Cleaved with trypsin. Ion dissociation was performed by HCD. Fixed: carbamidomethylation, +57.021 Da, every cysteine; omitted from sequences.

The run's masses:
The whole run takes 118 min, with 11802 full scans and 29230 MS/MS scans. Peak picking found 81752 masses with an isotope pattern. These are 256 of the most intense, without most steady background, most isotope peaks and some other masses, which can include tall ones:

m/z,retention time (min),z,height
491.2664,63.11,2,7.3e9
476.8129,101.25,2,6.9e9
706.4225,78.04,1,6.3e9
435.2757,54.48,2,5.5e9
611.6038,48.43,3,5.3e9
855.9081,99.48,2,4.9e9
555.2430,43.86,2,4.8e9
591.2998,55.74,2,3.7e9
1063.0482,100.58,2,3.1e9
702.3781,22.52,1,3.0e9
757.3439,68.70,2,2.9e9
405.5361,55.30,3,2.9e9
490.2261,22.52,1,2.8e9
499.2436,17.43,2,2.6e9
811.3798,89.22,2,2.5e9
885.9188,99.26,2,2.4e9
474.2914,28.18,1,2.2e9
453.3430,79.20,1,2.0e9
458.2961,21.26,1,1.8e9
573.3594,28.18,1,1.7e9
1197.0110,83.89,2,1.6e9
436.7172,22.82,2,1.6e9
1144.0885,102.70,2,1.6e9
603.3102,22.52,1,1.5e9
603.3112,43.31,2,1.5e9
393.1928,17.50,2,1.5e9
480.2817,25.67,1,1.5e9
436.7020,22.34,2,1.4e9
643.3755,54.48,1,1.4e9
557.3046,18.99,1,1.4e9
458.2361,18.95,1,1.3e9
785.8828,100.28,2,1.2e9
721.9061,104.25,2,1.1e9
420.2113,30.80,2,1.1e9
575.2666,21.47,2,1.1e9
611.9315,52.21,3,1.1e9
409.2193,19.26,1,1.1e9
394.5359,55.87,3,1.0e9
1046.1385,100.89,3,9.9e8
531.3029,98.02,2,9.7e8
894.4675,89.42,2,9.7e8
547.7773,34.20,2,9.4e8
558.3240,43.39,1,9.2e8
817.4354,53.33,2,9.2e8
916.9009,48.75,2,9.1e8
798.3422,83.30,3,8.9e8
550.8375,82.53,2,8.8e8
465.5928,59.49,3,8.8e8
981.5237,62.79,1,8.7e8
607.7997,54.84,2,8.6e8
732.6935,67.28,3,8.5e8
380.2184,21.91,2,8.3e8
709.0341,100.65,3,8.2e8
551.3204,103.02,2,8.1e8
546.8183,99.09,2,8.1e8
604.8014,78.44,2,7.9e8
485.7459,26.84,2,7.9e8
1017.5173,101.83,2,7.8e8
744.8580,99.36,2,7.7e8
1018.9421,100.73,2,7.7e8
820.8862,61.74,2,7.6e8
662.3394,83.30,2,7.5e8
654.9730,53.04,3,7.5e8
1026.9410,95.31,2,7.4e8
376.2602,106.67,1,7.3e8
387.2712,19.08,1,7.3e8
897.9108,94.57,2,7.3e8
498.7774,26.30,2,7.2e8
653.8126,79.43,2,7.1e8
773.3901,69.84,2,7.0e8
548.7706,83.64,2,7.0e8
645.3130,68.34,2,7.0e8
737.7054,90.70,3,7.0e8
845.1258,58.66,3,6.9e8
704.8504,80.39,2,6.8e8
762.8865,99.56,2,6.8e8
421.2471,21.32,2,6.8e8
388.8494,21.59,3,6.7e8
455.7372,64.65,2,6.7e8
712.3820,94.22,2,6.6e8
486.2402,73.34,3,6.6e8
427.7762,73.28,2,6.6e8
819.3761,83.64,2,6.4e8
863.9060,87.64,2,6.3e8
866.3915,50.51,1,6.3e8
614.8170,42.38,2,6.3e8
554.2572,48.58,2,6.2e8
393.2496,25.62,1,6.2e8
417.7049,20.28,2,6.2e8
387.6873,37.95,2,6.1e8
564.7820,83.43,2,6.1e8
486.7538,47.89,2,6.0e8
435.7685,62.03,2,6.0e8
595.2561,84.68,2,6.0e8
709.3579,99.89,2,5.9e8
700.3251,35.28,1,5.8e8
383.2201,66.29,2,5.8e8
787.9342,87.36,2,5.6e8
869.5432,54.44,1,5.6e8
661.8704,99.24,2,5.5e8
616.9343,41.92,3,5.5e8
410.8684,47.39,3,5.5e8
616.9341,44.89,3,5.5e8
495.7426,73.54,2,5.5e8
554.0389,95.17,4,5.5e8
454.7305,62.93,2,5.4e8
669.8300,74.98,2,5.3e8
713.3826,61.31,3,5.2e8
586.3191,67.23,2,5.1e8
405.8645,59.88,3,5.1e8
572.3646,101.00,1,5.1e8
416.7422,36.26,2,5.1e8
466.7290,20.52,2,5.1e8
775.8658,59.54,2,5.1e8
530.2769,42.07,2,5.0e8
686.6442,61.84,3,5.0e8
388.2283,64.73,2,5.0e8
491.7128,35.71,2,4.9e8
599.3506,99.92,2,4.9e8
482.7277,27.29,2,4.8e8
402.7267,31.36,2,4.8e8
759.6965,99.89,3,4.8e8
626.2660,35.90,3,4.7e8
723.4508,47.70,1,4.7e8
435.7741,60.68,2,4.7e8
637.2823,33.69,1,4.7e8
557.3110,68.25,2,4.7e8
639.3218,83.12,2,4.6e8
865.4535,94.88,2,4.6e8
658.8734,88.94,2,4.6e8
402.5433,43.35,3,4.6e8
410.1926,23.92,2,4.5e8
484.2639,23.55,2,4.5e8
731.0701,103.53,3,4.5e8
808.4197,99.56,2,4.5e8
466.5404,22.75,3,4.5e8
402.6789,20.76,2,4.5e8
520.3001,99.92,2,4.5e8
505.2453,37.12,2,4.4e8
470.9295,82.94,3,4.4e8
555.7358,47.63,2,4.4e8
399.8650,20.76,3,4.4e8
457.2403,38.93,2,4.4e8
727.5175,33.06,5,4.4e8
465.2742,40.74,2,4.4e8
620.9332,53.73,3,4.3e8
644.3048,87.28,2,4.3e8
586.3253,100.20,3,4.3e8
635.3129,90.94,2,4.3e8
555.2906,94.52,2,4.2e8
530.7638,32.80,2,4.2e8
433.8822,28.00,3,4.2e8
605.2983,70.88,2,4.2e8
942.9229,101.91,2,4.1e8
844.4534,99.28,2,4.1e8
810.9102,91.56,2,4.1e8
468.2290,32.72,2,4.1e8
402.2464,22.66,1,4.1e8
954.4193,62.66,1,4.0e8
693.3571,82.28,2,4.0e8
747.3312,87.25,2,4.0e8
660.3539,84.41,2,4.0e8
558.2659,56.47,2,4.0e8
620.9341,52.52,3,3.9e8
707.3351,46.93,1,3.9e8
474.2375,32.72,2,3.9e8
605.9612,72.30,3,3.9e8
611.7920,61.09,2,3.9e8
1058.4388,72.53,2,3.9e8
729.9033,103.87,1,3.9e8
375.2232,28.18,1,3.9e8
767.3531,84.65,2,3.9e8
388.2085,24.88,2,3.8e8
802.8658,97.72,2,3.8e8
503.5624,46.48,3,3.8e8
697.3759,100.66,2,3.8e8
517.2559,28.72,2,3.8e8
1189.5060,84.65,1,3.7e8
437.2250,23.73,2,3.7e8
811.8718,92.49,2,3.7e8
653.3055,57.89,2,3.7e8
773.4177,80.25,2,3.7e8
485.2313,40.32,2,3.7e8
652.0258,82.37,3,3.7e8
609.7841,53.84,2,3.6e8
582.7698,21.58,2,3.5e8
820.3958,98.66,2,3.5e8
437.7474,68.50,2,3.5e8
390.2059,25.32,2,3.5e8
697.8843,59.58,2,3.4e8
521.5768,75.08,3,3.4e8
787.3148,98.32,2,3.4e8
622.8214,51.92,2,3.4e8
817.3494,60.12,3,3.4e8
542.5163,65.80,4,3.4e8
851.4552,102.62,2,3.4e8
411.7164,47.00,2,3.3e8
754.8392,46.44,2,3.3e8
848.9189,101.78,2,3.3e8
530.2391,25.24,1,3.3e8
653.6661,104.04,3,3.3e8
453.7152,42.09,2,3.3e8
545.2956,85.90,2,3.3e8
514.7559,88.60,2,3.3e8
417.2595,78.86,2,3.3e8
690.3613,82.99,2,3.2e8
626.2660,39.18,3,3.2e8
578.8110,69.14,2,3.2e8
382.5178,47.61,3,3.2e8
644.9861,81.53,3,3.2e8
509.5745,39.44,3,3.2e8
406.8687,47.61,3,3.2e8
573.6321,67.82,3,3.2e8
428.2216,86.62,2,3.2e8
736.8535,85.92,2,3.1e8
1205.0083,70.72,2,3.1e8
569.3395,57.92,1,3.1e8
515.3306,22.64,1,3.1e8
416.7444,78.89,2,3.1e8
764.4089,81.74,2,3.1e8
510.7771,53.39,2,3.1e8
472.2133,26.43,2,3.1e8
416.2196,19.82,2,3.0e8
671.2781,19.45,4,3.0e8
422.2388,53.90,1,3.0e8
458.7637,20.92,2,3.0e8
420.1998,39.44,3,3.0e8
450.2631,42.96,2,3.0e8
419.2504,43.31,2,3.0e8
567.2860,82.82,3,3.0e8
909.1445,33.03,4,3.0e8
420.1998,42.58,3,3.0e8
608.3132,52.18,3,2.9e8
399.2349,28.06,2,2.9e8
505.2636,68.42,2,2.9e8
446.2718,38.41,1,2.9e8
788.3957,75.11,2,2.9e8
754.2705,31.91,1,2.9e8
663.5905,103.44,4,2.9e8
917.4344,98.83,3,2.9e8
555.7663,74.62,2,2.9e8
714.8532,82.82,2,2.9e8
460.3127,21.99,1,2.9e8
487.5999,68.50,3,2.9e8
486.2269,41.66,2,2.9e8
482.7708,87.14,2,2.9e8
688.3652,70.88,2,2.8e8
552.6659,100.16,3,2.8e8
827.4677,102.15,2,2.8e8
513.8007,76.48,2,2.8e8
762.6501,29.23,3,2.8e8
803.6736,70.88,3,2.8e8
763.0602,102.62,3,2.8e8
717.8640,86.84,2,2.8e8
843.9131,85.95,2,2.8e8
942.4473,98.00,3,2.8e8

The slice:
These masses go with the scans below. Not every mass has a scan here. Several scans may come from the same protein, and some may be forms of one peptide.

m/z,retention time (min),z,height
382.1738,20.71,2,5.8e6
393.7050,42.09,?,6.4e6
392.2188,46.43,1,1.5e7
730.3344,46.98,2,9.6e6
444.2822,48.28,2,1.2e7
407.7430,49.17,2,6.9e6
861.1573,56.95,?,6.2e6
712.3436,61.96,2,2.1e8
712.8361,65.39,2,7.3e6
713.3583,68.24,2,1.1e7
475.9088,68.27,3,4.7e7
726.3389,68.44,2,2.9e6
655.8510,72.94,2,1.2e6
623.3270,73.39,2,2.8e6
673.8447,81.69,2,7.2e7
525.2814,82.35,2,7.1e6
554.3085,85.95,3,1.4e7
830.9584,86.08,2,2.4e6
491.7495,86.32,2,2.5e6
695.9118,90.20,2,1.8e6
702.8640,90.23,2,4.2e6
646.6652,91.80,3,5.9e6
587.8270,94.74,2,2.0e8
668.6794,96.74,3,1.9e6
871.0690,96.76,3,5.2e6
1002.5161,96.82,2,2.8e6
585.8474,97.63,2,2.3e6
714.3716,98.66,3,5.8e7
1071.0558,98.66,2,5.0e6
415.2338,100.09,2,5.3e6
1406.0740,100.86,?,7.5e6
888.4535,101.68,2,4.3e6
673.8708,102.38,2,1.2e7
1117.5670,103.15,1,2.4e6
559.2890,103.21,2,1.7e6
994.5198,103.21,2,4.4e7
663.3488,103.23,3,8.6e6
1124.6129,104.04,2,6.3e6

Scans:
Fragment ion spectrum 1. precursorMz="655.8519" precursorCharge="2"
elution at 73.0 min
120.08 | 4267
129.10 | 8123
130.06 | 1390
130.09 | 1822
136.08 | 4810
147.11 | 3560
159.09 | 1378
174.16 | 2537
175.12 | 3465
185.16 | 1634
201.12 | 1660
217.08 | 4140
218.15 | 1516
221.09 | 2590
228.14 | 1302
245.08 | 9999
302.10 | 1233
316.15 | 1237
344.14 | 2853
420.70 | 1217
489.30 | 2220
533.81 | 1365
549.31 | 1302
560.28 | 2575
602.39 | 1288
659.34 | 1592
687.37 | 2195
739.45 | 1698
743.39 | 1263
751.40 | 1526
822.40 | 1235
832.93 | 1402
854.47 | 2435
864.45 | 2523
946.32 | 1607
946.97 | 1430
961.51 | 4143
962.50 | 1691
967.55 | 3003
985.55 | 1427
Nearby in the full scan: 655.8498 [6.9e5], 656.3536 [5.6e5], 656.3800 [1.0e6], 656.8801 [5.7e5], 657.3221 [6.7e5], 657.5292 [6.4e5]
Candidate: unidentified

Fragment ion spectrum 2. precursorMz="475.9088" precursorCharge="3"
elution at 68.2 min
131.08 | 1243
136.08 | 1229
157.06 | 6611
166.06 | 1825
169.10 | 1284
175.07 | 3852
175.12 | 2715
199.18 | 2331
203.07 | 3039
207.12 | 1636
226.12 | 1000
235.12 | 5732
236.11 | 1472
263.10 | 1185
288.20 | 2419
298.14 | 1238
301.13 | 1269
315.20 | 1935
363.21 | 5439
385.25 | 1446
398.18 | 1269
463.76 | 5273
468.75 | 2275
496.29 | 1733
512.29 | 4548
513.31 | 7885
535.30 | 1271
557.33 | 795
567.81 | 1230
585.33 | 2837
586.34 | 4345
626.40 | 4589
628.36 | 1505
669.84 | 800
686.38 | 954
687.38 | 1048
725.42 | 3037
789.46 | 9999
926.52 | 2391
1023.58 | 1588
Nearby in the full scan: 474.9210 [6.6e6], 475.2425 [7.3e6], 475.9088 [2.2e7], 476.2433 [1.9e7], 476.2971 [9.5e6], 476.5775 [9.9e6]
Candidate: SDAEPHYLPQLR
ID confidence: confident, 99%
Fragment annotation: y6 = 789.46; y4 = 513.31; PH internal = 235.12; y7(2+) = 463.76; y5 = 626.40; y8(2+) = 512.29; a2 = 175.07; b2 = 203.07; y1 = 175.12; y2 = 288.20; y7 = 926.52; y4-17 = 496.29; PH-28 internal = 207.12; y8 = 1023.58; HY internal = 301.13; PHY internal = 398.18; AEP internal = 298.14; y9-18(2+) = 567.81; Imm-Y = 136.08; PQ internal = 226.12; y11(2+) = 669.84

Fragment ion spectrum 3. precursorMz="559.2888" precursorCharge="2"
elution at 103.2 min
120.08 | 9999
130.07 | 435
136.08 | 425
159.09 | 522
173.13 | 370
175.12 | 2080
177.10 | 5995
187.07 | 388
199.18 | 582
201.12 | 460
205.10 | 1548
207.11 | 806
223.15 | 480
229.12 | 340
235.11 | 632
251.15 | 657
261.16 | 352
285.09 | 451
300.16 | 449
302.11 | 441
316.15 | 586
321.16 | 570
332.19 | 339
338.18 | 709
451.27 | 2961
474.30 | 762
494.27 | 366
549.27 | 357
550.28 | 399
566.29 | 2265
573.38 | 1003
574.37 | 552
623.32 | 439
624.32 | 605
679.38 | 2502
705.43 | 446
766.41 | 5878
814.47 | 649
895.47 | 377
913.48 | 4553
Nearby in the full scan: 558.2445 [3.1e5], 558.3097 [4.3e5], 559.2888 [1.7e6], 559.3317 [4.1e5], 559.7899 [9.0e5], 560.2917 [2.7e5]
Candidate: GFFSLDLYR
ID confidence: confident, 99%
Fragment annotation: Imm-F = 120.08; a2 = 177.10; y6 = 766.41; y7 = 913.48; y3 = 451.27; y5 = 679.38; y4 = 566.29; y1 = 175.12; b2 = 205.10; FS-28 internal = 207.11; y2 = 338.18; FS internal = 235.11; SLD internal = 316.15; y2-17 = 321.16; SL internal = 201.12; Imm-Y = 136.08; precursor-18(2+) = 550.28; y7-18 = 895.47; SL-28 internal = 173.13; y4-17 = 549.27; LD internal = 229.12

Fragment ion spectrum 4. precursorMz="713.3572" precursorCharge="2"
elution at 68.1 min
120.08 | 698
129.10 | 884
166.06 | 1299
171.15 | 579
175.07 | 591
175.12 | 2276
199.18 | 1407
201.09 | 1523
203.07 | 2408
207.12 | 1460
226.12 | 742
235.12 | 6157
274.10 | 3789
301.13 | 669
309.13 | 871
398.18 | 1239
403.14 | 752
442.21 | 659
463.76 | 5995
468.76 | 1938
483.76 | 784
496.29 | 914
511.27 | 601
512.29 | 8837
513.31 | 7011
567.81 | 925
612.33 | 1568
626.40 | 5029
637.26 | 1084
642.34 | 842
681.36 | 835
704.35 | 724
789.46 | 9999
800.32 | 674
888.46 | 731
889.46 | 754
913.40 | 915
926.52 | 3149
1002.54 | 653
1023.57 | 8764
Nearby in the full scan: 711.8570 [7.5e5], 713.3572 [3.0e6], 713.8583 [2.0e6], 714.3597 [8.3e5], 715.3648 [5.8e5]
Same neutral mass as scan 2, in a different charge state and at about the same time. The peaks in common include that scan's y1, y4, y5, y6, y7, y7(2+), y8 and y8(2+).
Candidate: SDAEPHYLPQLR
ID confidence: confident, 99%
Fragment annotation: y6 = 789.46; y8(2+) = 512.29; y8 = 1023.57; y4 = 513.31; PH internal = 235.12; y7(2+) = 463.76; y5 = 626.40; b3 = 274.10; y7 = 926.52; b2 = 203.07; y1 = 175.12; y10(2+) = 612.33; AE internal = 201.09; PH-28 internal = 207.12; PHY internal = 398.18; b6 = 637.26; y9-18(2+) = 567.81; b8 = 913.40; y4-17 = 496.29; b4 = 403.14; PQ internal = 226.12; precursor-18(2+) = 704.35; b7 = 800.32; HY internal = 301.13; PHYL internal = 511.27; a2 = 175.07

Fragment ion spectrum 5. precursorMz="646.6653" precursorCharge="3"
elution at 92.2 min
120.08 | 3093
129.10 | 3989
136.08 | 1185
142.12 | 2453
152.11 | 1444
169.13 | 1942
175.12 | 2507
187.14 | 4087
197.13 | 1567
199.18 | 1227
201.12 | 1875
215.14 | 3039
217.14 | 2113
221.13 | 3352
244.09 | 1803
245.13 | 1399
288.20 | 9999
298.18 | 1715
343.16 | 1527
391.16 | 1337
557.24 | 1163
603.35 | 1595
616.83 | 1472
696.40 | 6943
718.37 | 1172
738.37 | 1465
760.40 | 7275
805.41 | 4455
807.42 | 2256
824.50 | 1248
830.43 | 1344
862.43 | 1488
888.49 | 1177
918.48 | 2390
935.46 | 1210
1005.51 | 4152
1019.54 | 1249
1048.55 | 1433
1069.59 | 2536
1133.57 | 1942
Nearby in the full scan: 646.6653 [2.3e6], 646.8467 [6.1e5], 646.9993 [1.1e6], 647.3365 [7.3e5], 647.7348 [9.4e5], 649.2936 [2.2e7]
Candidate: LTTFNEVNMKPIM(ox)DLR
ID confidence: confident, 98%
Fragment annotation: y2 = 288.20; y6 = 760.40; y6-64 = 696.40; b7 = 805.41; a2 = 187.14; Imm-F = 120.08; b2 = 215.14; y1 = 175.12; y9 = 1133.57; NE internal = 244.09; b3-18 = 298.18; b2-18 = 197.13; NEV internal = 343.16; y14(2+) = 862.43; y10(2+) = 616.83; y12(2+) = 738.37; y14-64(2+) = 830.43; FNE internal = 391.16; y8 = 1019.54; y7-64 = 824.50; y7 = 888.49

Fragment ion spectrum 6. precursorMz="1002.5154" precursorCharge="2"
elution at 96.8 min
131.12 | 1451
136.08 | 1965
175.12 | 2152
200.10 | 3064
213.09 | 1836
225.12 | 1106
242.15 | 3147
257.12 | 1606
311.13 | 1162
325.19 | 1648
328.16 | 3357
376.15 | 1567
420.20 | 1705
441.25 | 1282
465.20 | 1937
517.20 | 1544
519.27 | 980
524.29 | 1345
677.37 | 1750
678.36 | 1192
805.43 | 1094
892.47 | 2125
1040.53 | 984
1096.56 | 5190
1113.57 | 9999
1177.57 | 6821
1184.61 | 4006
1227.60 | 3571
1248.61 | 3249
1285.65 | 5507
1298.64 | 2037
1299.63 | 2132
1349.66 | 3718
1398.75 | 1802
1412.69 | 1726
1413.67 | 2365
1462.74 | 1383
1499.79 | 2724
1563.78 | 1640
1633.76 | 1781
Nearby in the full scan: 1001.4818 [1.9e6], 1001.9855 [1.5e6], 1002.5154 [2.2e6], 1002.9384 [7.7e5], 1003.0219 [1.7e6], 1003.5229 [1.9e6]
Candidate: AQQLTLTAPEM(ox)TALVGGMR
ID confidence: confident, 99%
Fragment annotation: y11-64 = 1113.57; y11 = 1177.57; y13-64 = 1285.65; y12-64 = 1184.61; y13 = 1349.66; b3 = 328.16; y12 = 1248.61; b2 = 200.10; y15-64 = 1499.79; y1 = 175.12; y4 = 420.20; y15 = 1563.78; y14 = 1462.74; b5-18 = 524.29; b4 = 441.25; b3-17 = 311.13; y5 = 519.27

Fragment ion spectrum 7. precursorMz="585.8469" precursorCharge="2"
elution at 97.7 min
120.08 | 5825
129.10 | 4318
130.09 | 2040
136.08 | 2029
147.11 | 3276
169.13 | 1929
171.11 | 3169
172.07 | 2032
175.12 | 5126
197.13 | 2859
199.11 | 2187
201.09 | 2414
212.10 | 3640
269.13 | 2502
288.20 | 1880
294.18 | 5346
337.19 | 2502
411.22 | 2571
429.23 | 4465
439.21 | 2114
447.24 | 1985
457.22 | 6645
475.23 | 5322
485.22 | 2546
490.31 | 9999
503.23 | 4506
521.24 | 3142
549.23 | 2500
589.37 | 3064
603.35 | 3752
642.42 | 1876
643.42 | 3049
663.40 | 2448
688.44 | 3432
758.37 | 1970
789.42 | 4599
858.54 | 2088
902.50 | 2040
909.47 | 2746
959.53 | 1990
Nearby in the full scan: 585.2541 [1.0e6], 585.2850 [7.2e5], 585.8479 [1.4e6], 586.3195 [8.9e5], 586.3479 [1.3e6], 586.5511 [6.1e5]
Candidate: TPNGLVVPVFK
ID confidence: confident, 99%
Fragment annotation: y4 = 490.31; Imm-F = 120.08; y2 = 294.18; y1-18 = 129.10; y6 = 688.44; y1 = 147.11; a2 = 171.11; y5 = 589.37; PNG internal = 269.13; b2 = 199.11; y8 = 858.54; y1-17 = 130.09

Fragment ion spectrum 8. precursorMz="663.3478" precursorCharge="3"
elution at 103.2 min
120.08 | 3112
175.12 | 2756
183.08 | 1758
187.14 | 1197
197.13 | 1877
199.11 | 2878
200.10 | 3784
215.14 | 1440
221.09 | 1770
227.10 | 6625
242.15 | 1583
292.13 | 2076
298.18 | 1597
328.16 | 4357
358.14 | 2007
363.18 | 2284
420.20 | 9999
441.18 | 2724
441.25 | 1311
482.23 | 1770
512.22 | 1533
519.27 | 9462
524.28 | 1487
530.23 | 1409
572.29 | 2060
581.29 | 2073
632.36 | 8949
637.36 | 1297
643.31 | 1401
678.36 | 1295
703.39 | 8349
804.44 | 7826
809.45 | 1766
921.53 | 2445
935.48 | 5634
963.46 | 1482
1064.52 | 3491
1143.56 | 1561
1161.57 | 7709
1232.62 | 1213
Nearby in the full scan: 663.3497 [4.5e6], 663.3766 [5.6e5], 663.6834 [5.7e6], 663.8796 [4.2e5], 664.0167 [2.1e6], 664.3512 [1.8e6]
Against scan 6, the neutral mass is about 15.99 Da lighter. Shared peaks include scan 6's b2, b3, b4, y1, y4 and y5. Shifted by that mass: scan 6's y11 to 1161.57, y12 to 1232.62.
Candidate: AQQLTLTAPEMTALVGGMR
ID confidence: confident, 99%
Fragment annotation: y4 = 420.20; y5 = 519.27; y6 = 632.36; y7 = 703.39; y8 = 804.44; y11 = 1161.57; PE internal = 227.10; y9 = 935.48; b3 = 328.16; b2 = 200.10; y10 = 1064.52; PE-28 internal = 199.11; y1 = 175.12; y3 = 363.18; y11(2+) = 581.29; y11-18(2+) = 572.29; PEM internal = 358.14; LT-18 internal = 197.13; b8-18 = 809.45; b2-17 = 183.08; QL internal = 242.15; y11-18 = 1143.56; b5-18 = 524.28; LT internal = 215.14; PEMTA internal = 530.23; PEMTAL internal = 643.31; b4 = 441.25; b6-18 = 637.36; y12 = 1232.62; LT-28 internal = 187.14

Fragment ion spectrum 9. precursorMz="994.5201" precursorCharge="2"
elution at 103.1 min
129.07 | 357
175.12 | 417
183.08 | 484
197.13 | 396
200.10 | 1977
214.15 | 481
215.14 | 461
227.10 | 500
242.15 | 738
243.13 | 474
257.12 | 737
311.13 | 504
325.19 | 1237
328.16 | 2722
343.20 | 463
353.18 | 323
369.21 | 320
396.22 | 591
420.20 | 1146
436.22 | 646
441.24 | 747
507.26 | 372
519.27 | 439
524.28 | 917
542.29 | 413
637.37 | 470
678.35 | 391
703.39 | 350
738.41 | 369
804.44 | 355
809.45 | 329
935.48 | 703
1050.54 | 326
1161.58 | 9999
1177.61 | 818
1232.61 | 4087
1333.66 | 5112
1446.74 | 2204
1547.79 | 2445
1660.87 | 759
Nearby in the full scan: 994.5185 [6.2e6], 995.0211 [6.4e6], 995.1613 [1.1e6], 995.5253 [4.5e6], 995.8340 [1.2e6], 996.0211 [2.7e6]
Same neutral mass as scan 8, in a different charge state and at about the same time. Shared peaks include scan 8's y1, y4, y5, y7, y8, y9, y11 and y12.
Candidate: AQQLTLTAPEMTALVGGMR
ID confidence: confident, 99%
Fragment annotation: y11 = 1161.58; y13 = 1333.66; y12 = 1232.61; b3 = 328.16; y15 = 1547.79; y14 = 1446.74; b2 = 200.10; QLT-18 internal = 325.19; y4 = 420.20; b5-18 = 524.28; y16 = 1660.87; b4 = 441.24; QL internal = 242.15; QQ internal = 257.12; y9 = 935.48; b3-17 = 311.13; PE internal = 227.10; b2-17 = 183.08; QL-28 internal = 214.15; b6-18 = 637.37; QLT internal = 343.20; LT internal = 215.14; y5 = 519.27; y1 = 175.12; b5 = 542.29; LT-18 internal = 197.13; b7-18 = 738.41; y8 = 804.44; y7 = 703.39; b8-18 = 809.45

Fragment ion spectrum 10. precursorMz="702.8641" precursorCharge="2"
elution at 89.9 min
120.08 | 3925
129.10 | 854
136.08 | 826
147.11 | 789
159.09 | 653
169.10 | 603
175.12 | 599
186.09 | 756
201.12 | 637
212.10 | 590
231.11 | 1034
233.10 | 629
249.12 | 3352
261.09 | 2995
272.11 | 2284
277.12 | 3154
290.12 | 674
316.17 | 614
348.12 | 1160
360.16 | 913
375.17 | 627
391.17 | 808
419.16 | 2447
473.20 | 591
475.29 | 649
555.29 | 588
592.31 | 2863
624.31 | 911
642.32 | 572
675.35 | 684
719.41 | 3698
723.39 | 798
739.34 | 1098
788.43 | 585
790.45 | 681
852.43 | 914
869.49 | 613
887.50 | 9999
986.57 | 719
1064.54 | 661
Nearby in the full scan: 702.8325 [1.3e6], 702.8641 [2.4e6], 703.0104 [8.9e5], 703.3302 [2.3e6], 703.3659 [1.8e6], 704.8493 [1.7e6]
Candidate: ASMEVPAPFAGTVK
ID confidence: confident, 99%
Fragment annotation: y9 = 887.50; Imm-F = 120.08; y7 = 719.41; ME internal = 261.09; b4 = 419.16; b3-18 = 272.11; SME internal = 348.12; MEV internal = 360.16; y1-18 = 129.10; a4 = 391.17; y1 = 147.11; y10 = 986.57; y8 = 790.45; b3 = 290.12; y5 = 475.29; TV internal = 201.12; ME-28 internal = 233.10; APF internal = 316.17; y9-18 = 869.49; PA internal = 169.10

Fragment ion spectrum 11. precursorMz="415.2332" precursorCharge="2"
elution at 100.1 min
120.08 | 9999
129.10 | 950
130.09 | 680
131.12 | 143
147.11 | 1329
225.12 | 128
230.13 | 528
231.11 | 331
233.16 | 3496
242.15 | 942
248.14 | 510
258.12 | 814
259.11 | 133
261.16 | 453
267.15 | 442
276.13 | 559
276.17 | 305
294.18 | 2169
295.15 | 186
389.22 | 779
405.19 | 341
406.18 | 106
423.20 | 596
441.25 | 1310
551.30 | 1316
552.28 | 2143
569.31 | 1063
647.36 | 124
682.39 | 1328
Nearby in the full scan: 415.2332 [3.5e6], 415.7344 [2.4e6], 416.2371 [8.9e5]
Candidate: FIAGFFK
ID confidence: confident, 99%
Fragment annotation: Imm-F = 120.08; a2 = 233.16; y2 = 294.18; y5-17 = 552.28; y1 = 147.11; y6 = 682.39; y3 = 441.25; y5 = 569.31; y1-18 = 129.10; IAG internal = 242.15; b4 = 389.22; y1-17 = 130.09; AGFF internal = 423.20; AGF internal = 276.13; b2 = 261.16; y2-18 = 276.17

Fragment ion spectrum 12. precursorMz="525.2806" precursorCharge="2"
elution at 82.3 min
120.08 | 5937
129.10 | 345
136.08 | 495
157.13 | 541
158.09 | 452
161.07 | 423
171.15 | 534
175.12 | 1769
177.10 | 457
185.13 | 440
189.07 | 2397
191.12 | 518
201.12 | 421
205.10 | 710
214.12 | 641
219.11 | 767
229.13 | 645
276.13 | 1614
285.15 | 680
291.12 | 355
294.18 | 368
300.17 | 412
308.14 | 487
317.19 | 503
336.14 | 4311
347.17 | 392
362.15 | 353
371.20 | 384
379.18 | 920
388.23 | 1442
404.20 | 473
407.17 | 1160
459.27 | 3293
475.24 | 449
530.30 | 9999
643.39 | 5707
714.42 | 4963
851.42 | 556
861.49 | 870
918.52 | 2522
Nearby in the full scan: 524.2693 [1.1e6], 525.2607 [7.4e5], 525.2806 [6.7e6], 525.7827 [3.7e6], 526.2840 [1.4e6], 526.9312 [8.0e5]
Candidate: MGFAIAAAAAR
ID confidence: confident, 99%
Fragment annotation: y6 = 530.30; Imm-F = 120.08; y7 = 643.39; y8 = 714.42; b3 = 336.14; y5 = 459.27; y10 = 918.52; b2 = 189.07; y1 = 175.12; GFA internal = 276.13; y4 = 388.23; b4 = 407.17; a4 = 379.18; y9 = 861.49; FA internal = 219.11; GF internal = 205.10; AAAA internal = 285.15; y2-17 = 229.13; AAA internal = 214.12; AI-28 internal = 157.13; FA-28 internal = 191.12; y3 = 317.19; a3 = 308.14; GF-28 internal = 177.10; y1-17 = 158.09; AI internal = 185.13; a2 = 161.07; y3-17 = 300.17; y4-17 = 371.20

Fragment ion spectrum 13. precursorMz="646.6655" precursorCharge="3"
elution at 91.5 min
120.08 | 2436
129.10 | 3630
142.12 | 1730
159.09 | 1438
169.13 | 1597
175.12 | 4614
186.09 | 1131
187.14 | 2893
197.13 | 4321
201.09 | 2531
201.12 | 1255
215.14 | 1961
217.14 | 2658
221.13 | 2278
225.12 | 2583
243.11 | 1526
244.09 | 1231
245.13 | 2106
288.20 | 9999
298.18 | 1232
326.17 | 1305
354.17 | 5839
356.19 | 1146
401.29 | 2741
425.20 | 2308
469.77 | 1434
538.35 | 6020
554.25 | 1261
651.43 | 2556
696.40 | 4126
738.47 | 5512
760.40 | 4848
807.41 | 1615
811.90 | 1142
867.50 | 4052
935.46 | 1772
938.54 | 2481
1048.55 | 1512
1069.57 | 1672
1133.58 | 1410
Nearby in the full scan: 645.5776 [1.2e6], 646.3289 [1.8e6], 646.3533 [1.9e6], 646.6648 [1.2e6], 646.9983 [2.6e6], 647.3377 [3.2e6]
Same precursor as scan 5. The peaks in common include scan 5's b2, y1, y2, y6 and y9.
Candidate: LTTFNEVNMKPIM(ox)DLR
ID confidence: fairly confident, 90%
Fragment annotation: y2 = 288.20; y6 = 760.40; y1 = 175.12; b2-18 = 197.13; y6-64 = 696.40; a2 = 187.14; Imm-F = 120.08; b2 = 215.14; y9 = 1133.58; b3-18 = 298.18; y13(2+) = 811.90

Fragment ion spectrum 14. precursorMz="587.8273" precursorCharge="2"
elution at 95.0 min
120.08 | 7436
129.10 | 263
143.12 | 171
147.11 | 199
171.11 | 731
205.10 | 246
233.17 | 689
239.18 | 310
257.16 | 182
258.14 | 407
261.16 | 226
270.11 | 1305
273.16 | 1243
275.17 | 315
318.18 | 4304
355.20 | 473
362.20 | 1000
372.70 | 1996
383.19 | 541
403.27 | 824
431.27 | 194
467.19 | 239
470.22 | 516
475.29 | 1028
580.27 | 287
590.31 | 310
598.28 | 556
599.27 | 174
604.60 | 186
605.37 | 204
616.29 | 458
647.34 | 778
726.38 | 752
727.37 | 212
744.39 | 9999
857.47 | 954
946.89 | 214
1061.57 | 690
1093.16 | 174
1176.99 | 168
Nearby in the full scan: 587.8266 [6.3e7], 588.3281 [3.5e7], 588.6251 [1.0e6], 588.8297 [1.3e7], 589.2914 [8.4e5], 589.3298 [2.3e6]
Candidate: LGFLPGDLSQK
ID confidence: confident, 99%
Fragment annotation: y7 = 744.39; Imm-F = 120.08; b3 = 318.18; y7(2+) = 372.70; PGD internal = 270.11; y4 = 475.29; y3 = 362.20; y8 = 857.47; a4 = 403.27; y6 = 647.34; y7-18 = 726.38; b2 = 171.11; y10 = 1061.57; FL-28 internal = 233.17; PGDLSQ internal = 598.28; LPGD internal = 383.19; PGDLS internal = 470.22; y2-17 = 258.14; y2 = 275.17; y5 = 590.31; y1-18 = 129.10; GF internal = 205.10; FL internal = 261.16; y7-17 = 727.37; y1 = 147.11; b4 = 431.27; y2-18 = 257.16; a2 = 143.12

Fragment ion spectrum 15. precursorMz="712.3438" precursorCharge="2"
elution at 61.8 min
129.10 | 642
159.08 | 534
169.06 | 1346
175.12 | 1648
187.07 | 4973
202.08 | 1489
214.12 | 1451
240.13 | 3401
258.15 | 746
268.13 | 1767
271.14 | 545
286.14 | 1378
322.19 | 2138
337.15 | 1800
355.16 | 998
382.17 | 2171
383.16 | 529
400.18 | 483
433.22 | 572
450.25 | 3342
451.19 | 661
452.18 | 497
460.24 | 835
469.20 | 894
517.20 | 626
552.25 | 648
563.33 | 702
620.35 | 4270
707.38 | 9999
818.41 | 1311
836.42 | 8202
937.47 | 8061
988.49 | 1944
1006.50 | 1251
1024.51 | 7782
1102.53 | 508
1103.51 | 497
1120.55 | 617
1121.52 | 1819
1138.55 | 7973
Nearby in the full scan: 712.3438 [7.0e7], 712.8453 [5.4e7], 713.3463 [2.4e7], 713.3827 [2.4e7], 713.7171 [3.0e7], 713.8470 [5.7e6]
Candidate: EGVNSTESGLQFR
ID confidence: confident, 99%
Fragment annotation: y6 = 707.38; y7 = 836.42; y8 = 937.47; y10 = 1138.55; y9 = 1024.51; b2 = 187.07; y5 = 620.35; y3 = 450.25; b4-18 = 382.17; y2 = 322.19; y10-17 = 1121.52; b3-18 = 268.13; y1 = 175.12; NS internal = 202.08; VN internal = 214.12; b3 = 286.14; b2-18 = 169.06; y7-18 = 818.41; y9-18 = 1006.50; b5-18 = 469.20; y8-18(2+) = 460.24; a3 = 258.15; y4 = 563.33; y3-17 = 433.22; GVN internal = 271.14; a2 = 159.08; b4-17 = 383.16; b4 = 400.18

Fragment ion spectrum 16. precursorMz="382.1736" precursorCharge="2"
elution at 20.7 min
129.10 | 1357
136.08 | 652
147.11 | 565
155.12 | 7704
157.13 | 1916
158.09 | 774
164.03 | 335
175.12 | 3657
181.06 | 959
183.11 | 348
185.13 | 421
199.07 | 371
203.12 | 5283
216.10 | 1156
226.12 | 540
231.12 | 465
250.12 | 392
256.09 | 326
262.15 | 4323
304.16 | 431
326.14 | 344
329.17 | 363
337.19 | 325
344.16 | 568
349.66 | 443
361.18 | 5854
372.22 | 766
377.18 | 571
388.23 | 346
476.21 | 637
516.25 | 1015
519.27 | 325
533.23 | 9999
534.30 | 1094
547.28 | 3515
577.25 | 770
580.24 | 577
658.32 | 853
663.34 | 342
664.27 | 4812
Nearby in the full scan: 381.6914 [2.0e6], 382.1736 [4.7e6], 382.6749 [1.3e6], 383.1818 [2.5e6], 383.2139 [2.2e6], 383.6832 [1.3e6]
Candidate: VMGDGER
ID confidence: confident, 99%
Fragment annotation: y5 = 533.23; y3 = 361.18; a2 = 203.12; y6 = 664.27; y1 = 175.12; y1-17 = 158.09; y4 = 476.21; y3-17 = 344.16; b2 = 231.12; y2 = 304.16

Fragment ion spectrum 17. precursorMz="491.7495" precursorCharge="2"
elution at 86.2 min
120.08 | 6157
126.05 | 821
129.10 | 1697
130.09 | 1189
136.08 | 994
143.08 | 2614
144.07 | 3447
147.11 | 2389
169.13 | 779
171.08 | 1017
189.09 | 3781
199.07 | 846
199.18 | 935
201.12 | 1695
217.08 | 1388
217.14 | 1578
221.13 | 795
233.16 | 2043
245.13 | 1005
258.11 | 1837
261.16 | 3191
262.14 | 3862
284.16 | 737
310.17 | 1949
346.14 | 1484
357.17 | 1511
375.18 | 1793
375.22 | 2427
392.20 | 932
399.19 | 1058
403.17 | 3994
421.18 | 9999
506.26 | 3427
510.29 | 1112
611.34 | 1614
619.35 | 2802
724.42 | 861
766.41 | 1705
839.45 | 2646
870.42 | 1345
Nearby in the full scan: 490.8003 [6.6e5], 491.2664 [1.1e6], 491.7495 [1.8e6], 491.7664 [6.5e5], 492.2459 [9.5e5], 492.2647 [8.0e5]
Candidate: DTFLMIDK
ID confidence: confident, 99%
Fragment annotation: Imm-F = 120.08; y2 = 262.14; a2 = 189.09; y4 = 506.26; y5 = 619.35; y3 = 375.22; y1 = 147.11; y5(2+) = 310.17; y6 = 766.41; y1-18 = 129.10; b3-18 = 346.14; b2 = 217.08; y1-17 = 130.09; FLM internal = 392.20; b2-18 = 199.07

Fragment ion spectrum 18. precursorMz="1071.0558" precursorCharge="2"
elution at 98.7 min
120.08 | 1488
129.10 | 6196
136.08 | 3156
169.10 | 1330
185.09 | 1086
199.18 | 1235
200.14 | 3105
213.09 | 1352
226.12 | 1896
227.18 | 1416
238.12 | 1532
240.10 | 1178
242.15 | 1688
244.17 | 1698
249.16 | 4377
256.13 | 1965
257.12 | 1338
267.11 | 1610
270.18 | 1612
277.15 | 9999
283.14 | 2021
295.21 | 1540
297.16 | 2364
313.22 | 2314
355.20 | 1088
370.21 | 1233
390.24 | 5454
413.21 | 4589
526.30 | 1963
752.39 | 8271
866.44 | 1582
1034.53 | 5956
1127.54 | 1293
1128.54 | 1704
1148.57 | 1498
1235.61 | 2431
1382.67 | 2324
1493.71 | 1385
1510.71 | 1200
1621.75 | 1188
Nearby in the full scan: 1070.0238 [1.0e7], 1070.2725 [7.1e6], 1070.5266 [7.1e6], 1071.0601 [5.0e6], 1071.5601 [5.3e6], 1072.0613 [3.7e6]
Candidate: YLLLQQFSNPANPEIHEK
ID confidence: confident, 99%
Fragment annotation: b2 = 277.15; y6 = 752.39; y1-18 = 129.10; y9 = 1034.53; b3 = 390.24; y3 = 413.21; a2 = 249.16; Imm-Y = 136.08; y11 = 1235.61; y12 = 1382.67; NPA internal = 283.14; y4 = 526.30; LQ internal = 242.15; HE internal = 267.11; y7 = 866.44; y10 = 1148.57; Imm-F = 120.08; LL internal = 227.18; y13-17 = 1493.71; QQ internal = 257.12; PA internal = 169.10; LL-28 internal = 199.18; LQQ internal = 370.21; y14-17 = 1621.75

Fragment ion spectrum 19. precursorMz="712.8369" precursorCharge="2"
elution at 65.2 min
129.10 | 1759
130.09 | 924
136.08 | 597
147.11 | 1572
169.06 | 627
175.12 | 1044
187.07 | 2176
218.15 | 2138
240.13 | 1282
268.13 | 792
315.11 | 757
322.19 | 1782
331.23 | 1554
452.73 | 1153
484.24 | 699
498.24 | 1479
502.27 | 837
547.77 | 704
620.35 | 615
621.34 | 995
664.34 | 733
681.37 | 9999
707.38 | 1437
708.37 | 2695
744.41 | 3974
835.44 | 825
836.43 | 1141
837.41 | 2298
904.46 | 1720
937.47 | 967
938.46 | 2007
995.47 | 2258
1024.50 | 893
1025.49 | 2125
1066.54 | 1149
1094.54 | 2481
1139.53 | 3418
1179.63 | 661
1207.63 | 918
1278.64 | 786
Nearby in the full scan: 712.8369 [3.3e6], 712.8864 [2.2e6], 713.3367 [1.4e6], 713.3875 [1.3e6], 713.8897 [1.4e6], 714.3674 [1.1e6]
Relative to scan 15, the neutral mass is about 0.99 Da heavier. The peaks in common include scan 15's b2, y1 and y2. Moved by the same mass: scan 15's y5 to 621.34, y6 to 708.37, y7 to 837.41, y8 to 938.46, y9 to 1025.49.
Candidate: EGVNSTESGLQ(deam)FR
ID confidence: leaning, 70%
Competing matches: EGVN(deam)STESGLQFR (doubtful, 20%)
Same sequence; the site is what is uncertain.
Fragment annotation, assuming the first: y10 = 1139.53; y6 = 708.37; y7 = 837.41; b2 = 187.07; y9 = 1025.49; y8 = 938.46; y2 = 322.19; y1 = 175.12; y5 = 621.34; b3-18 = 268.13; b2-18 = 169.06

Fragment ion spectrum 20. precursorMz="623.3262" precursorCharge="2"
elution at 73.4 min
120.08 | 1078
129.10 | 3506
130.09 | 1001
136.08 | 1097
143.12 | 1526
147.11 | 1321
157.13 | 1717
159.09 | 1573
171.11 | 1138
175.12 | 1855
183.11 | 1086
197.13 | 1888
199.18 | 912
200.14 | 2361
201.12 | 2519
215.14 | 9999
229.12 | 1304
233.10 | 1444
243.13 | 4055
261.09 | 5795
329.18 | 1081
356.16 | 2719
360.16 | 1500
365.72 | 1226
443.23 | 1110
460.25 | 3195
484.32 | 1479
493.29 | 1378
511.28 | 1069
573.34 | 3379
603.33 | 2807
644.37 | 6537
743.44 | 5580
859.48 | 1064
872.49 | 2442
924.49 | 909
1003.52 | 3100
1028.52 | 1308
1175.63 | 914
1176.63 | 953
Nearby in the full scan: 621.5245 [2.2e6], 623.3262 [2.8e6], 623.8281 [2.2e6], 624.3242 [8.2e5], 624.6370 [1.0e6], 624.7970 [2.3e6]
Candidate: EIMQ(deam)VALNQAK
ID confidence: confident, 99%
Fragment annotation: a2 = 215.14; y6 = 644.37; MQ(deam) internal = 261.09; y7 = 743.44; b2 = 243.13; y1-18 = 129.10; y5 = 573.34; y4 = 460.25; y9 = 1003.52; b3-18 = 356.16; y2-17 = 201.12; y8 = 872.49; y2-18 = 200.14; VA-28 internal = 143.12; MQ(deam)V internal = 360.16; MQ(deam)-28 internal = 233.10; y1 = 147.11; b9 = 1028.52; Q(deam)V internal = 229.12; VA internal = 171.11; y4-17 = 443.23; y3-17 = 329.18; y1-17 = 130.09

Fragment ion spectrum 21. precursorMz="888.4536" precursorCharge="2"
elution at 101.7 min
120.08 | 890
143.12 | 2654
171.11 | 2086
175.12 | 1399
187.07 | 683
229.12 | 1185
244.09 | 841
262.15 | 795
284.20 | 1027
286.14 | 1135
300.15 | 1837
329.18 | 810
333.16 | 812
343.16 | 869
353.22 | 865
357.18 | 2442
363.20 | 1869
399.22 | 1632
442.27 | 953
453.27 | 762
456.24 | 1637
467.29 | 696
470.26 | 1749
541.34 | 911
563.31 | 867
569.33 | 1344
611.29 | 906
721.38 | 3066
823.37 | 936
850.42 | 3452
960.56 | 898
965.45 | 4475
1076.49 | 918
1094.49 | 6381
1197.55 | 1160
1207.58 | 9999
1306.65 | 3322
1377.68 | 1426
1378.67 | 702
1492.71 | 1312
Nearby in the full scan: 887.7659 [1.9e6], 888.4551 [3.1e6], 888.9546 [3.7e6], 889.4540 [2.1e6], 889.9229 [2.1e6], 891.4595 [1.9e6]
Candidate: GILDAVLEDEGTTVTSR
ID confidence: confident, 99%
Fragment annotation: y11 = 1207.58; y10 = 1094.49; y9 = 965.45; y8 = 850.42; y12 = 1306.65; y7 = 721.38; a2 = 143.12; b2 = 171.11; y3 = 363.20; LDA internal = 300.15; b5 = 470.26; b4 = 399.22; y13 = 1377.68; y1 = 175.12; b6 = 569.33; y14 = 1492.71; LD internal = 229.12; DAV internal = 286.14; b3 = 284.20; a5 = 442.27; y10-18 = 1076.49; a6 = 541.34; y5 = 563.31; y2 = 262.15; DA internal = 187.07

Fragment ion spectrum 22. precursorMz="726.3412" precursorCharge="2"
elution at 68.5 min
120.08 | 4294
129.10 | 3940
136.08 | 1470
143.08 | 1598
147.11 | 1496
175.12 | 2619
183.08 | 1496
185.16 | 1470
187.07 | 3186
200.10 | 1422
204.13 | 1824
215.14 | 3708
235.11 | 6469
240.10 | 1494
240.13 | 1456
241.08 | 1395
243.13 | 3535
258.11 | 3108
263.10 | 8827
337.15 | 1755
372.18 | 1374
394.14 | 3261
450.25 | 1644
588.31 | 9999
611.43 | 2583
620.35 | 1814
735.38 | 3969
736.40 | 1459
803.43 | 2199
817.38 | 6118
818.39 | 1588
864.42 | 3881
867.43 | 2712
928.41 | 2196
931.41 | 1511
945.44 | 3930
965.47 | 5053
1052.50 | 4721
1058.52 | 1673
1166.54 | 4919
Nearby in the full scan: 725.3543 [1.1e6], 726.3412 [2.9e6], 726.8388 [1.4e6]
Against scan 15, the neutral mass is about 27.99 Da heavier. Shared peaks include that scan's b2, y1, y3 and y5. Shifted by that mass: that scan's y6 to 735.38, y7 to 864.42, y8 to 965.47, y9 to 1052.50, y10 to 1166.54.
Candidate: EGVNSTES(fo)GLQFR
ID confidence: fairly confident, 90%
Fragment annotation: y8 = 965.47; y10 = 1166.54; y9 = 1052.50; Imm-F = 120.08; y6 = 735.38; y7 = 864.42; b2 = 187.07; y1 = 175.12; y5 = 620.35; y3 = 450.25

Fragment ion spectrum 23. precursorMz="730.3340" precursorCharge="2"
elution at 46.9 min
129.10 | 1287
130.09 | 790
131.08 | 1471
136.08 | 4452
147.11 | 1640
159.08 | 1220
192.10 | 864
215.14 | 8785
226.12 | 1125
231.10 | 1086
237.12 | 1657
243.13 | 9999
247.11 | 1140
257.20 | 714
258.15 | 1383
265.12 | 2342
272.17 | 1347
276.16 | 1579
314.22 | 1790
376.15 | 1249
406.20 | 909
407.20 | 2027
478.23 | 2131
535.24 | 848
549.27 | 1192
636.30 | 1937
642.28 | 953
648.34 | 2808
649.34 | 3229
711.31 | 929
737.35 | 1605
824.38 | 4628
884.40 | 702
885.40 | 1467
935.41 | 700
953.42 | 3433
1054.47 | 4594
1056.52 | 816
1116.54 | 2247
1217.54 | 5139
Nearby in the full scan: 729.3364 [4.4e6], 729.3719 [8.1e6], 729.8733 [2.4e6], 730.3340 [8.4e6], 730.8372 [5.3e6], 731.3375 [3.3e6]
Candidate: IEYTESTSAAMEK
ID confidence: confident, 99%
Fragment annotation: b2 = 243.13; a2 = 215.14; y11 = 1217.54; b7 = 824.38; y10 = 1054.47; Imm-Y = 136.08; y9 = 953.42; YT internal = 265.12; y4 = 478.23; y3 = 407.20; y6 = 636.30; YT-28 internal = 237.12; y1 = 147.11; y7 = 737.35; y2 = 276.16; SA-28 internal = 131.08; y2-18 = 258.15; y1-18 = 129.10; SA internal = 159.08; y5 = 549.27; YT-18 internal = 247.11; TE internal = 231.10; b3 = 406.20; y1-17 = 130.09; y9-18 = 935.41

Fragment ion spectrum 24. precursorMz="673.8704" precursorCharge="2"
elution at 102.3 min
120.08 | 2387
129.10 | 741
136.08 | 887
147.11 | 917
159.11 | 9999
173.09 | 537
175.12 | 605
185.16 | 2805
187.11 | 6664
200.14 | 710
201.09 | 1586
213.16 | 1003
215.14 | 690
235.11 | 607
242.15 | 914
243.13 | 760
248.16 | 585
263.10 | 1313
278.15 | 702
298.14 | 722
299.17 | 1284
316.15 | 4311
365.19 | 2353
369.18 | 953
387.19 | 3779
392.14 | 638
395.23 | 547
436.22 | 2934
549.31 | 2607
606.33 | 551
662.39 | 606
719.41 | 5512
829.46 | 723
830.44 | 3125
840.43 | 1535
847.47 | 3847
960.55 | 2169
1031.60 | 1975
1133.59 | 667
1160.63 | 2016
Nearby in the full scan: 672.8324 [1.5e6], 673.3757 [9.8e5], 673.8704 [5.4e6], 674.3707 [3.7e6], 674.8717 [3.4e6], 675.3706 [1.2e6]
Candidate: SVEAIQGIIASMK
ID confidence: confident, 99%
Fragment annotation: a2 = 159.11; b2 = 187.11; y7 = 719.41; b3 = 316.15; y8 = 847.47; b4 = 387.19; y8-17 = 830.44; y4 = 436.22; y5 = 549.31; y3 = 365.19; y9 = 960.55; y11 = 1160.63; y10 = 1031.60; EA internal = 201.09; IQG internal = 299.17; b4-18 = 369.18; y1 = 147.11; IQ internal = 242.15; y1-18 = 129.10; y8-18 = 829.46; b3-18 = 298.14; y2 = 278.15; y6 = 662.39; EA-28 internal = 173.09

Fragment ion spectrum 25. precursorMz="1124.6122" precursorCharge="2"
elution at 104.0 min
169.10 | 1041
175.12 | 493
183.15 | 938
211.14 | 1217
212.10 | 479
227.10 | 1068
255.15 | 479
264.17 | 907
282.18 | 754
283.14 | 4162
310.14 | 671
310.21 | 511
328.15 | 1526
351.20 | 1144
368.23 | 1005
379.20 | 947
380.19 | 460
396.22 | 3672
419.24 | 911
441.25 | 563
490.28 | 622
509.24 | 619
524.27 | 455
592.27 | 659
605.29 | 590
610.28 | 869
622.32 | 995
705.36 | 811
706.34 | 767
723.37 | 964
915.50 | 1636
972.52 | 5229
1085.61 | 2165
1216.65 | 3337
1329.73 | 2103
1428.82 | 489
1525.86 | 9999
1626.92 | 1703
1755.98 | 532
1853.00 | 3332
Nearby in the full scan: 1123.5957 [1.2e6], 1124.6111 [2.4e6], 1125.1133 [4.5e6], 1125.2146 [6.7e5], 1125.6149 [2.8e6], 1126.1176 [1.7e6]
Candidate: LPANPETPVIMIGPGTGIAPFR
ID confidence: confident, 99%
Fragment annotation: y15 = 1525.86; y10 = 972.52; PAN internal = 283.14; b4 = 396.22; y12 = 1216.65; y18 = 1853.00; y11 = 1085.61; y13 = 1329.73; y9 = 915.50; PET internal = 328.15; b2 = 211.14; PE internal = 227.10; PA internal = 169.10; a4 = 368.23; b6 = 622.32; b7 = 723.37; b4-17 = 379.20; a2 = 183.15; y3 = 419.24; b3-18 = 264.17; PANPET internal = 610.28; b7-18 = 705.36; b7-17 = 706.34; b3 = 282.18; PET-18 internal = 310.14; y4 = 490.28; PANPE internal = 509.24; b6-17 = 605.29; PVIM internal = 441.25; PVI internal = 310.21; y1 = 175.12; NP internal = 212.10; PANP internal = 380.19; PETPV internal = 524.27

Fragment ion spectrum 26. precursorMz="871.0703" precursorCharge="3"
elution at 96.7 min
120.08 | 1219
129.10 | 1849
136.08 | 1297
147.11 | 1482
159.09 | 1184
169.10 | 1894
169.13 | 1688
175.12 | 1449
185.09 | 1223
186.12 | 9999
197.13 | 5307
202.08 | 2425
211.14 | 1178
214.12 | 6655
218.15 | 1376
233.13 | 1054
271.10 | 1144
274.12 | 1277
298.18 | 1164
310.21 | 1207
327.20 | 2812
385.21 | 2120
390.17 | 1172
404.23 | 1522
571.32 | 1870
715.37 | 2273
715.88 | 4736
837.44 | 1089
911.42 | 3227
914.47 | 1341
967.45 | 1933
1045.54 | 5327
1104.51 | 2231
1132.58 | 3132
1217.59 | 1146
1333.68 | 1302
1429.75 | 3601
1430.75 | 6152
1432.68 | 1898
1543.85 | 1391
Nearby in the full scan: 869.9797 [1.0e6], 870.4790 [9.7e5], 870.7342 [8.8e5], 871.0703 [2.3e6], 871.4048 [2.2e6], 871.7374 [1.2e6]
Candidate: NVLCTSNPYESELHAEAYEWAK
ID confidence: fairly confident, 90%
Fragment annotation: a2 = 186.12; b2 = 214.12; b3 = 327.20; y9 = 1104.51; y8 = 967.45; y1-18 = 129.10; y3 = 404.23; y1 = 147.11; y2 = 218.15; Imm-Y = 136.08; Imm-W = 159.09; PYE internal = 390.17; y10 = 1217.59

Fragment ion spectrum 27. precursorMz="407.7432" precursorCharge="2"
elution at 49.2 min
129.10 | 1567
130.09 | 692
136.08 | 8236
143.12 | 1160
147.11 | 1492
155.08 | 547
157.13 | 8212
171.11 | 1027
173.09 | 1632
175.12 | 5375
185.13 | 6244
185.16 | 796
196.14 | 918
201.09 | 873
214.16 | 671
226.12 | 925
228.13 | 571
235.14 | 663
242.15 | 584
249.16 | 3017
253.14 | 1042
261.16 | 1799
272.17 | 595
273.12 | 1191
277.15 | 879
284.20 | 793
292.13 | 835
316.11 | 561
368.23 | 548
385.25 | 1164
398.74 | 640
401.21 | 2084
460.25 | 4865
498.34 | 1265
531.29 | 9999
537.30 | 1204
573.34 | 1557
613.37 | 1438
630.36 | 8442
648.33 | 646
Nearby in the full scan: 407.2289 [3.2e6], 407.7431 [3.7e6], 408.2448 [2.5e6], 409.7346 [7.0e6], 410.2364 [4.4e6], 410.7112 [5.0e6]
Candidate: LAGSLTPR
ID confidence: tentative, 50%
Competing matches: AVLASTPR (doubtful, 15%); something unlisted (doubtful, 35%)
More than one sequence is compatible with the scan.
Fragment annotation, assuming the first: y6 = 630.36; a2 = 157.13; b2 = 185.13; y1 = 175.12; y5 = 573.34; a3 = 214.16; y4-17(2+) = 235.14; precursor-18(2+) = 398.74; y2 = 272.17; b3 = 242.15

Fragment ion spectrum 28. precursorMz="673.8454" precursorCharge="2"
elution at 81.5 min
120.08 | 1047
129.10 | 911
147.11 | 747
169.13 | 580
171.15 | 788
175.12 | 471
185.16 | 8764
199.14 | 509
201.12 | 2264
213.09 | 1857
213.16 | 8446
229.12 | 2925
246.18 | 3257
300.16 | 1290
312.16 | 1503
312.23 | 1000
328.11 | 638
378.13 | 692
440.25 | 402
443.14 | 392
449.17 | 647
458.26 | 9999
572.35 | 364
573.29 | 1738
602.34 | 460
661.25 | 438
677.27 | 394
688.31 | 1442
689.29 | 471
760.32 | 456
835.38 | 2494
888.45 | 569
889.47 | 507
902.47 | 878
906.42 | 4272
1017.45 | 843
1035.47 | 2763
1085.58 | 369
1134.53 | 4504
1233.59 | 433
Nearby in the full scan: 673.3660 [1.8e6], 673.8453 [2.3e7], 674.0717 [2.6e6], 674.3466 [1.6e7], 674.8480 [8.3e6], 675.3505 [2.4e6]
Candidate: IVVEAFDDPDVK
ID confidence: confident, 99%
Fragment annotation: y4 = 458.26; a2 = 185.16; b2 = 213.16; y10 = 1134.53; y8 = 906.42; y2 = 246.18; VE internal = 229.12; y9 = 1035.47; y7 = 835.38; VE-28 internal = 201.12; DP internal = 213.09; y5 = 573.29; PDV internal = 312.16; y6 = 688.31; VEA internal = 300.16; Imm-F = 120.08; b3 = 312.23; y1-18 = 129.10; y9-18 = 1017.45; VV-28 internal = 171.15; y1 = 147.11; FDD internal = 378.13; AFDD internal = 449.17; DDP internal = 328.11; VV internal = 199.14; y11 = 1233.59; y4-18 = 440.25; DDPD internal = 443.14

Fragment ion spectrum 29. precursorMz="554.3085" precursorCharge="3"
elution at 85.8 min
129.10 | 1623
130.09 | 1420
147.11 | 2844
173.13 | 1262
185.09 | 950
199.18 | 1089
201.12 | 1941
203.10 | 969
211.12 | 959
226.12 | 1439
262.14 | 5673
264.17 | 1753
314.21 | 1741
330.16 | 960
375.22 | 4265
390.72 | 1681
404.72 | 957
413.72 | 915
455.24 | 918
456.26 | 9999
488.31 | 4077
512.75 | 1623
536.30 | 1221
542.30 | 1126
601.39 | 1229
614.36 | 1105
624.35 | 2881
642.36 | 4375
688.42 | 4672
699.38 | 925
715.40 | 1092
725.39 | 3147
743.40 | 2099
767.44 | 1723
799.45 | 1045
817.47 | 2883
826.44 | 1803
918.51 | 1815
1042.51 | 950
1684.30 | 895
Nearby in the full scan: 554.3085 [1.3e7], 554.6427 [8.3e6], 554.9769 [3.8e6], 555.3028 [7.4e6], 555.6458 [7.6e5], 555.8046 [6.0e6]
Candidate: ARLDVSTTESLLIDK
ID confidence: confident, 99%
Fragment annotation: b4 = 456.26; y2 = 262.14; y6 = 688.42; b6 = 642.36; y3 = 375.22; y4 = 488.31; b7-18 = 725.39; y7 = 817.47; b6-18 = 624.35; y1 = 147.11; b7 = 743.40; SL internal = 201.12; y8 = 918.51; b8-18 = 826.44; SLL internal = 314.21; y1-18 = 129.10; y1-17 = 130.09; SL-28 internal = 173.13; y5 = 601.39; a6 = 614.36; a7 = 715.40; y7-18 = 799.45; TT internal = 203.10; ESL internal = 330.16; b2-17 = 211.12; TT-18 internal = 185.09; b10-18 = 1042.51; b8-18(2+) = 413.72

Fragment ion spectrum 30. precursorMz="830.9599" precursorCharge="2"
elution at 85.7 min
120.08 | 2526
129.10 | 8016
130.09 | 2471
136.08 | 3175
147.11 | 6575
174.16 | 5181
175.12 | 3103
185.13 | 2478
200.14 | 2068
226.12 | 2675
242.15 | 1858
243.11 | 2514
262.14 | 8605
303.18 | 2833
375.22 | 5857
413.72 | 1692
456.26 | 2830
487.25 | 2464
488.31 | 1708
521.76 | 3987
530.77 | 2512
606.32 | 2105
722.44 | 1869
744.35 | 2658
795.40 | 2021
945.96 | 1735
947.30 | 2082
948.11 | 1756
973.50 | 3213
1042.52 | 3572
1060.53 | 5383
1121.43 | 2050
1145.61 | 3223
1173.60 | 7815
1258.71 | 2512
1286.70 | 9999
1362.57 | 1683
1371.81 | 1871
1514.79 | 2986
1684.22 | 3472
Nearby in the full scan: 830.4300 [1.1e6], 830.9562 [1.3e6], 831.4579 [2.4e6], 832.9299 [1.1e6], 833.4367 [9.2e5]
Same neutral mass as scan 29, in a different charge state and at about the same time. Recurring here: scan 29's b4, y1, y2, y3 and y4.
Candidate: ARLDVSTTESLLIDK
ID confidence: confident, 99%
Fragment annotation: b12 = 1286.70; y2 = 262.14; y1-18 = 129.10; b11 = 1173.60; y1 = 147.11; y3 = 375.22; b10 = 1060.53; b10-18(2+) = 521.76; b10-18 = 1042.52; b9 = 973.50; b14 = 1514.79; b4 = 456.26; b10(2+) = 530.77; y1-17 = 130.09; b9(2+) = 487.25; y4 = 488.31; b8-18(2+) = 413.72

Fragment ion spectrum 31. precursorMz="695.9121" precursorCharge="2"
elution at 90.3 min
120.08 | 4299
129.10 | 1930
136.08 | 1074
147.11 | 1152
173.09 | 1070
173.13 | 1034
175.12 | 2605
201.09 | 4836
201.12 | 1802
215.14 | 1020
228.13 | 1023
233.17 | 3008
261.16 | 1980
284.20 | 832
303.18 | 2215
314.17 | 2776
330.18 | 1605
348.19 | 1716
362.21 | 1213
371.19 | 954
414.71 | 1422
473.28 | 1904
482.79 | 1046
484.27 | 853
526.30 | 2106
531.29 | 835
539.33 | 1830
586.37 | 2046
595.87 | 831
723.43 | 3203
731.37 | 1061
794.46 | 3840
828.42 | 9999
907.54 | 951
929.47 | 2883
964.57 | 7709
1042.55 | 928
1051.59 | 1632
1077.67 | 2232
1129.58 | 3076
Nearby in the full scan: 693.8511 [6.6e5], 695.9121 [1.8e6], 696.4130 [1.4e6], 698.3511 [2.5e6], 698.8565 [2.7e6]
Candidate: EALIGLAHIAVQR
ID confidence: confident, 99%
Fragment annotation: y9 = 964.57; b2 = 201.09; y7 = 794.46; y6 = 723.43; b3 = 314.17; y1 = 175.12; y2 = 303.18; y5 = 586.37; y4 = 473.28; y10(2+) = 539.33; y6(2+) = 362.21; a2 = 173.09; y9(2+) = 482.79; VQ internal = 228.13; y8 = 907.54; b5 = 484.27; LIG internal = 284.20; y11(2+) = 595.87
Probably co-isolated: LFSLTPAEVEQR (2+, m/z 695.37): b2 = 261.16; b3 = 348.19; y4 = 531.29; y6 = 731.37; y7 = 828.42; y8 = 929.47; y9 = 1042.55; y10 = 1129.58

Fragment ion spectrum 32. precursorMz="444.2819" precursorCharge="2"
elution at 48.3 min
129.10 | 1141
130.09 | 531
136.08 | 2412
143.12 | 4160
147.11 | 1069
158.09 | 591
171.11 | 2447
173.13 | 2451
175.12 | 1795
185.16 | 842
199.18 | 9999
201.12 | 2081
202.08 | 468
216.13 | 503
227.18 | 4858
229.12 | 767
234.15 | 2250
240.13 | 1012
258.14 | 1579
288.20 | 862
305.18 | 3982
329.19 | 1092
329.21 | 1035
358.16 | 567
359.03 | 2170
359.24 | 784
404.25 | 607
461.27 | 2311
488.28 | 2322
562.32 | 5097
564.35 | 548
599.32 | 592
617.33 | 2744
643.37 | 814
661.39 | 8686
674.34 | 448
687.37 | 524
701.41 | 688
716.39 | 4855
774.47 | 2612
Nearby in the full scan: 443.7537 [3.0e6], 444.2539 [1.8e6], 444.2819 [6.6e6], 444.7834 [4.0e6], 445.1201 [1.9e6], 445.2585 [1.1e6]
Candidate: ILVTGVASK
ID confidence: confident, 99%
Fragment annotation: a2 = 199.18; y7 = 661.39; y6 = 562.32; b2 = 227.18; VA-28 internal = 143.12; y3 = 305.18; y8 = 774.47; VT-28 internal = 173.13; VA internal = 171.11; y5 = 461.27; y2 = 234.15; VT internal = 201.12; VTG internal = 258.14; y1-18 = 129.10; y1 = 147.11; VTG-18 internal = 240.13; y7-18 = 643.37; y4 = 404.25; y1-17 = 130.09; y2-18 = 216.13

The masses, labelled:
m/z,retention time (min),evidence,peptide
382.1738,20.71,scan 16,VMGDGER
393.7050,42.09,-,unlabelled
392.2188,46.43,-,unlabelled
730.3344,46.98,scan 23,IEYTESTSAAMEK
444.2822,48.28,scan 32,ILVTGVASK
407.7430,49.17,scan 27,LAGSLTPR (uncertain)
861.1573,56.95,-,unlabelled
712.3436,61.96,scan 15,EGVNSTESGLQFR
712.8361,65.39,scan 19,EGVNSTESGLQ(deam)FR (site uncertain)
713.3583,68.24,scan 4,SDAEPHYLPQLR
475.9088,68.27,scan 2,SDAEPHYLPQLR
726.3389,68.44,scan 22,EGVNSTES(fo)GLQFR
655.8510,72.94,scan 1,unlabelled
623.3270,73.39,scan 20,EIMQ(deam)VALNQAK
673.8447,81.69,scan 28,IVVEAFDDPDVK
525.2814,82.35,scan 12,MGFAIAAAAAR
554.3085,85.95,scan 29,ARLDVSTTESLLIDK
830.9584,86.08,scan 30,ARLDVSTTESLLIDK
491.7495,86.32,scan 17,DTFLMIDK
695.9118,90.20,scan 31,EALIGLAHIAVQR
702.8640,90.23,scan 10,ASMEVPAPFAGTVK
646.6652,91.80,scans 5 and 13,LTTFNEVNMKPIM(ox)DLR
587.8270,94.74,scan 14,LGFLPGDLSQK
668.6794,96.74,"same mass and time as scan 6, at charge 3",AQQLTLTAPEM(ox)TALVGGMR
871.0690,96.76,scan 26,NVLCTSNPYESELHAEAYEWAK
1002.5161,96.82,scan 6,AQQLTLTAPEM(ox)TALVGGMR
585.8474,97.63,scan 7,TPNGLVVPVFK
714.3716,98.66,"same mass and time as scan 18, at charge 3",YLLLQQFSNPANPEIHEK
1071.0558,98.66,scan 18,YLLLQQFSNPANPEIHEK
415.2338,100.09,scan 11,FIAGFFK
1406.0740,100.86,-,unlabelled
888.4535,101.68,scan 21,GILDAVLEDEGTTVTSR
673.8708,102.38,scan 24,SVEAIQGIIASMK
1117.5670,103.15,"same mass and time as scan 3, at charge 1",GFFSLDLYR
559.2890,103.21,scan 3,GFFSLDLYR
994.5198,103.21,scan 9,AQQLTLTAPEMTALVGGMR
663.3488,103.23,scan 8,AQQLTLTAPEMTALVGGMR
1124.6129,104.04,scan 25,LPANPETPVIMIGPGTGIAPFR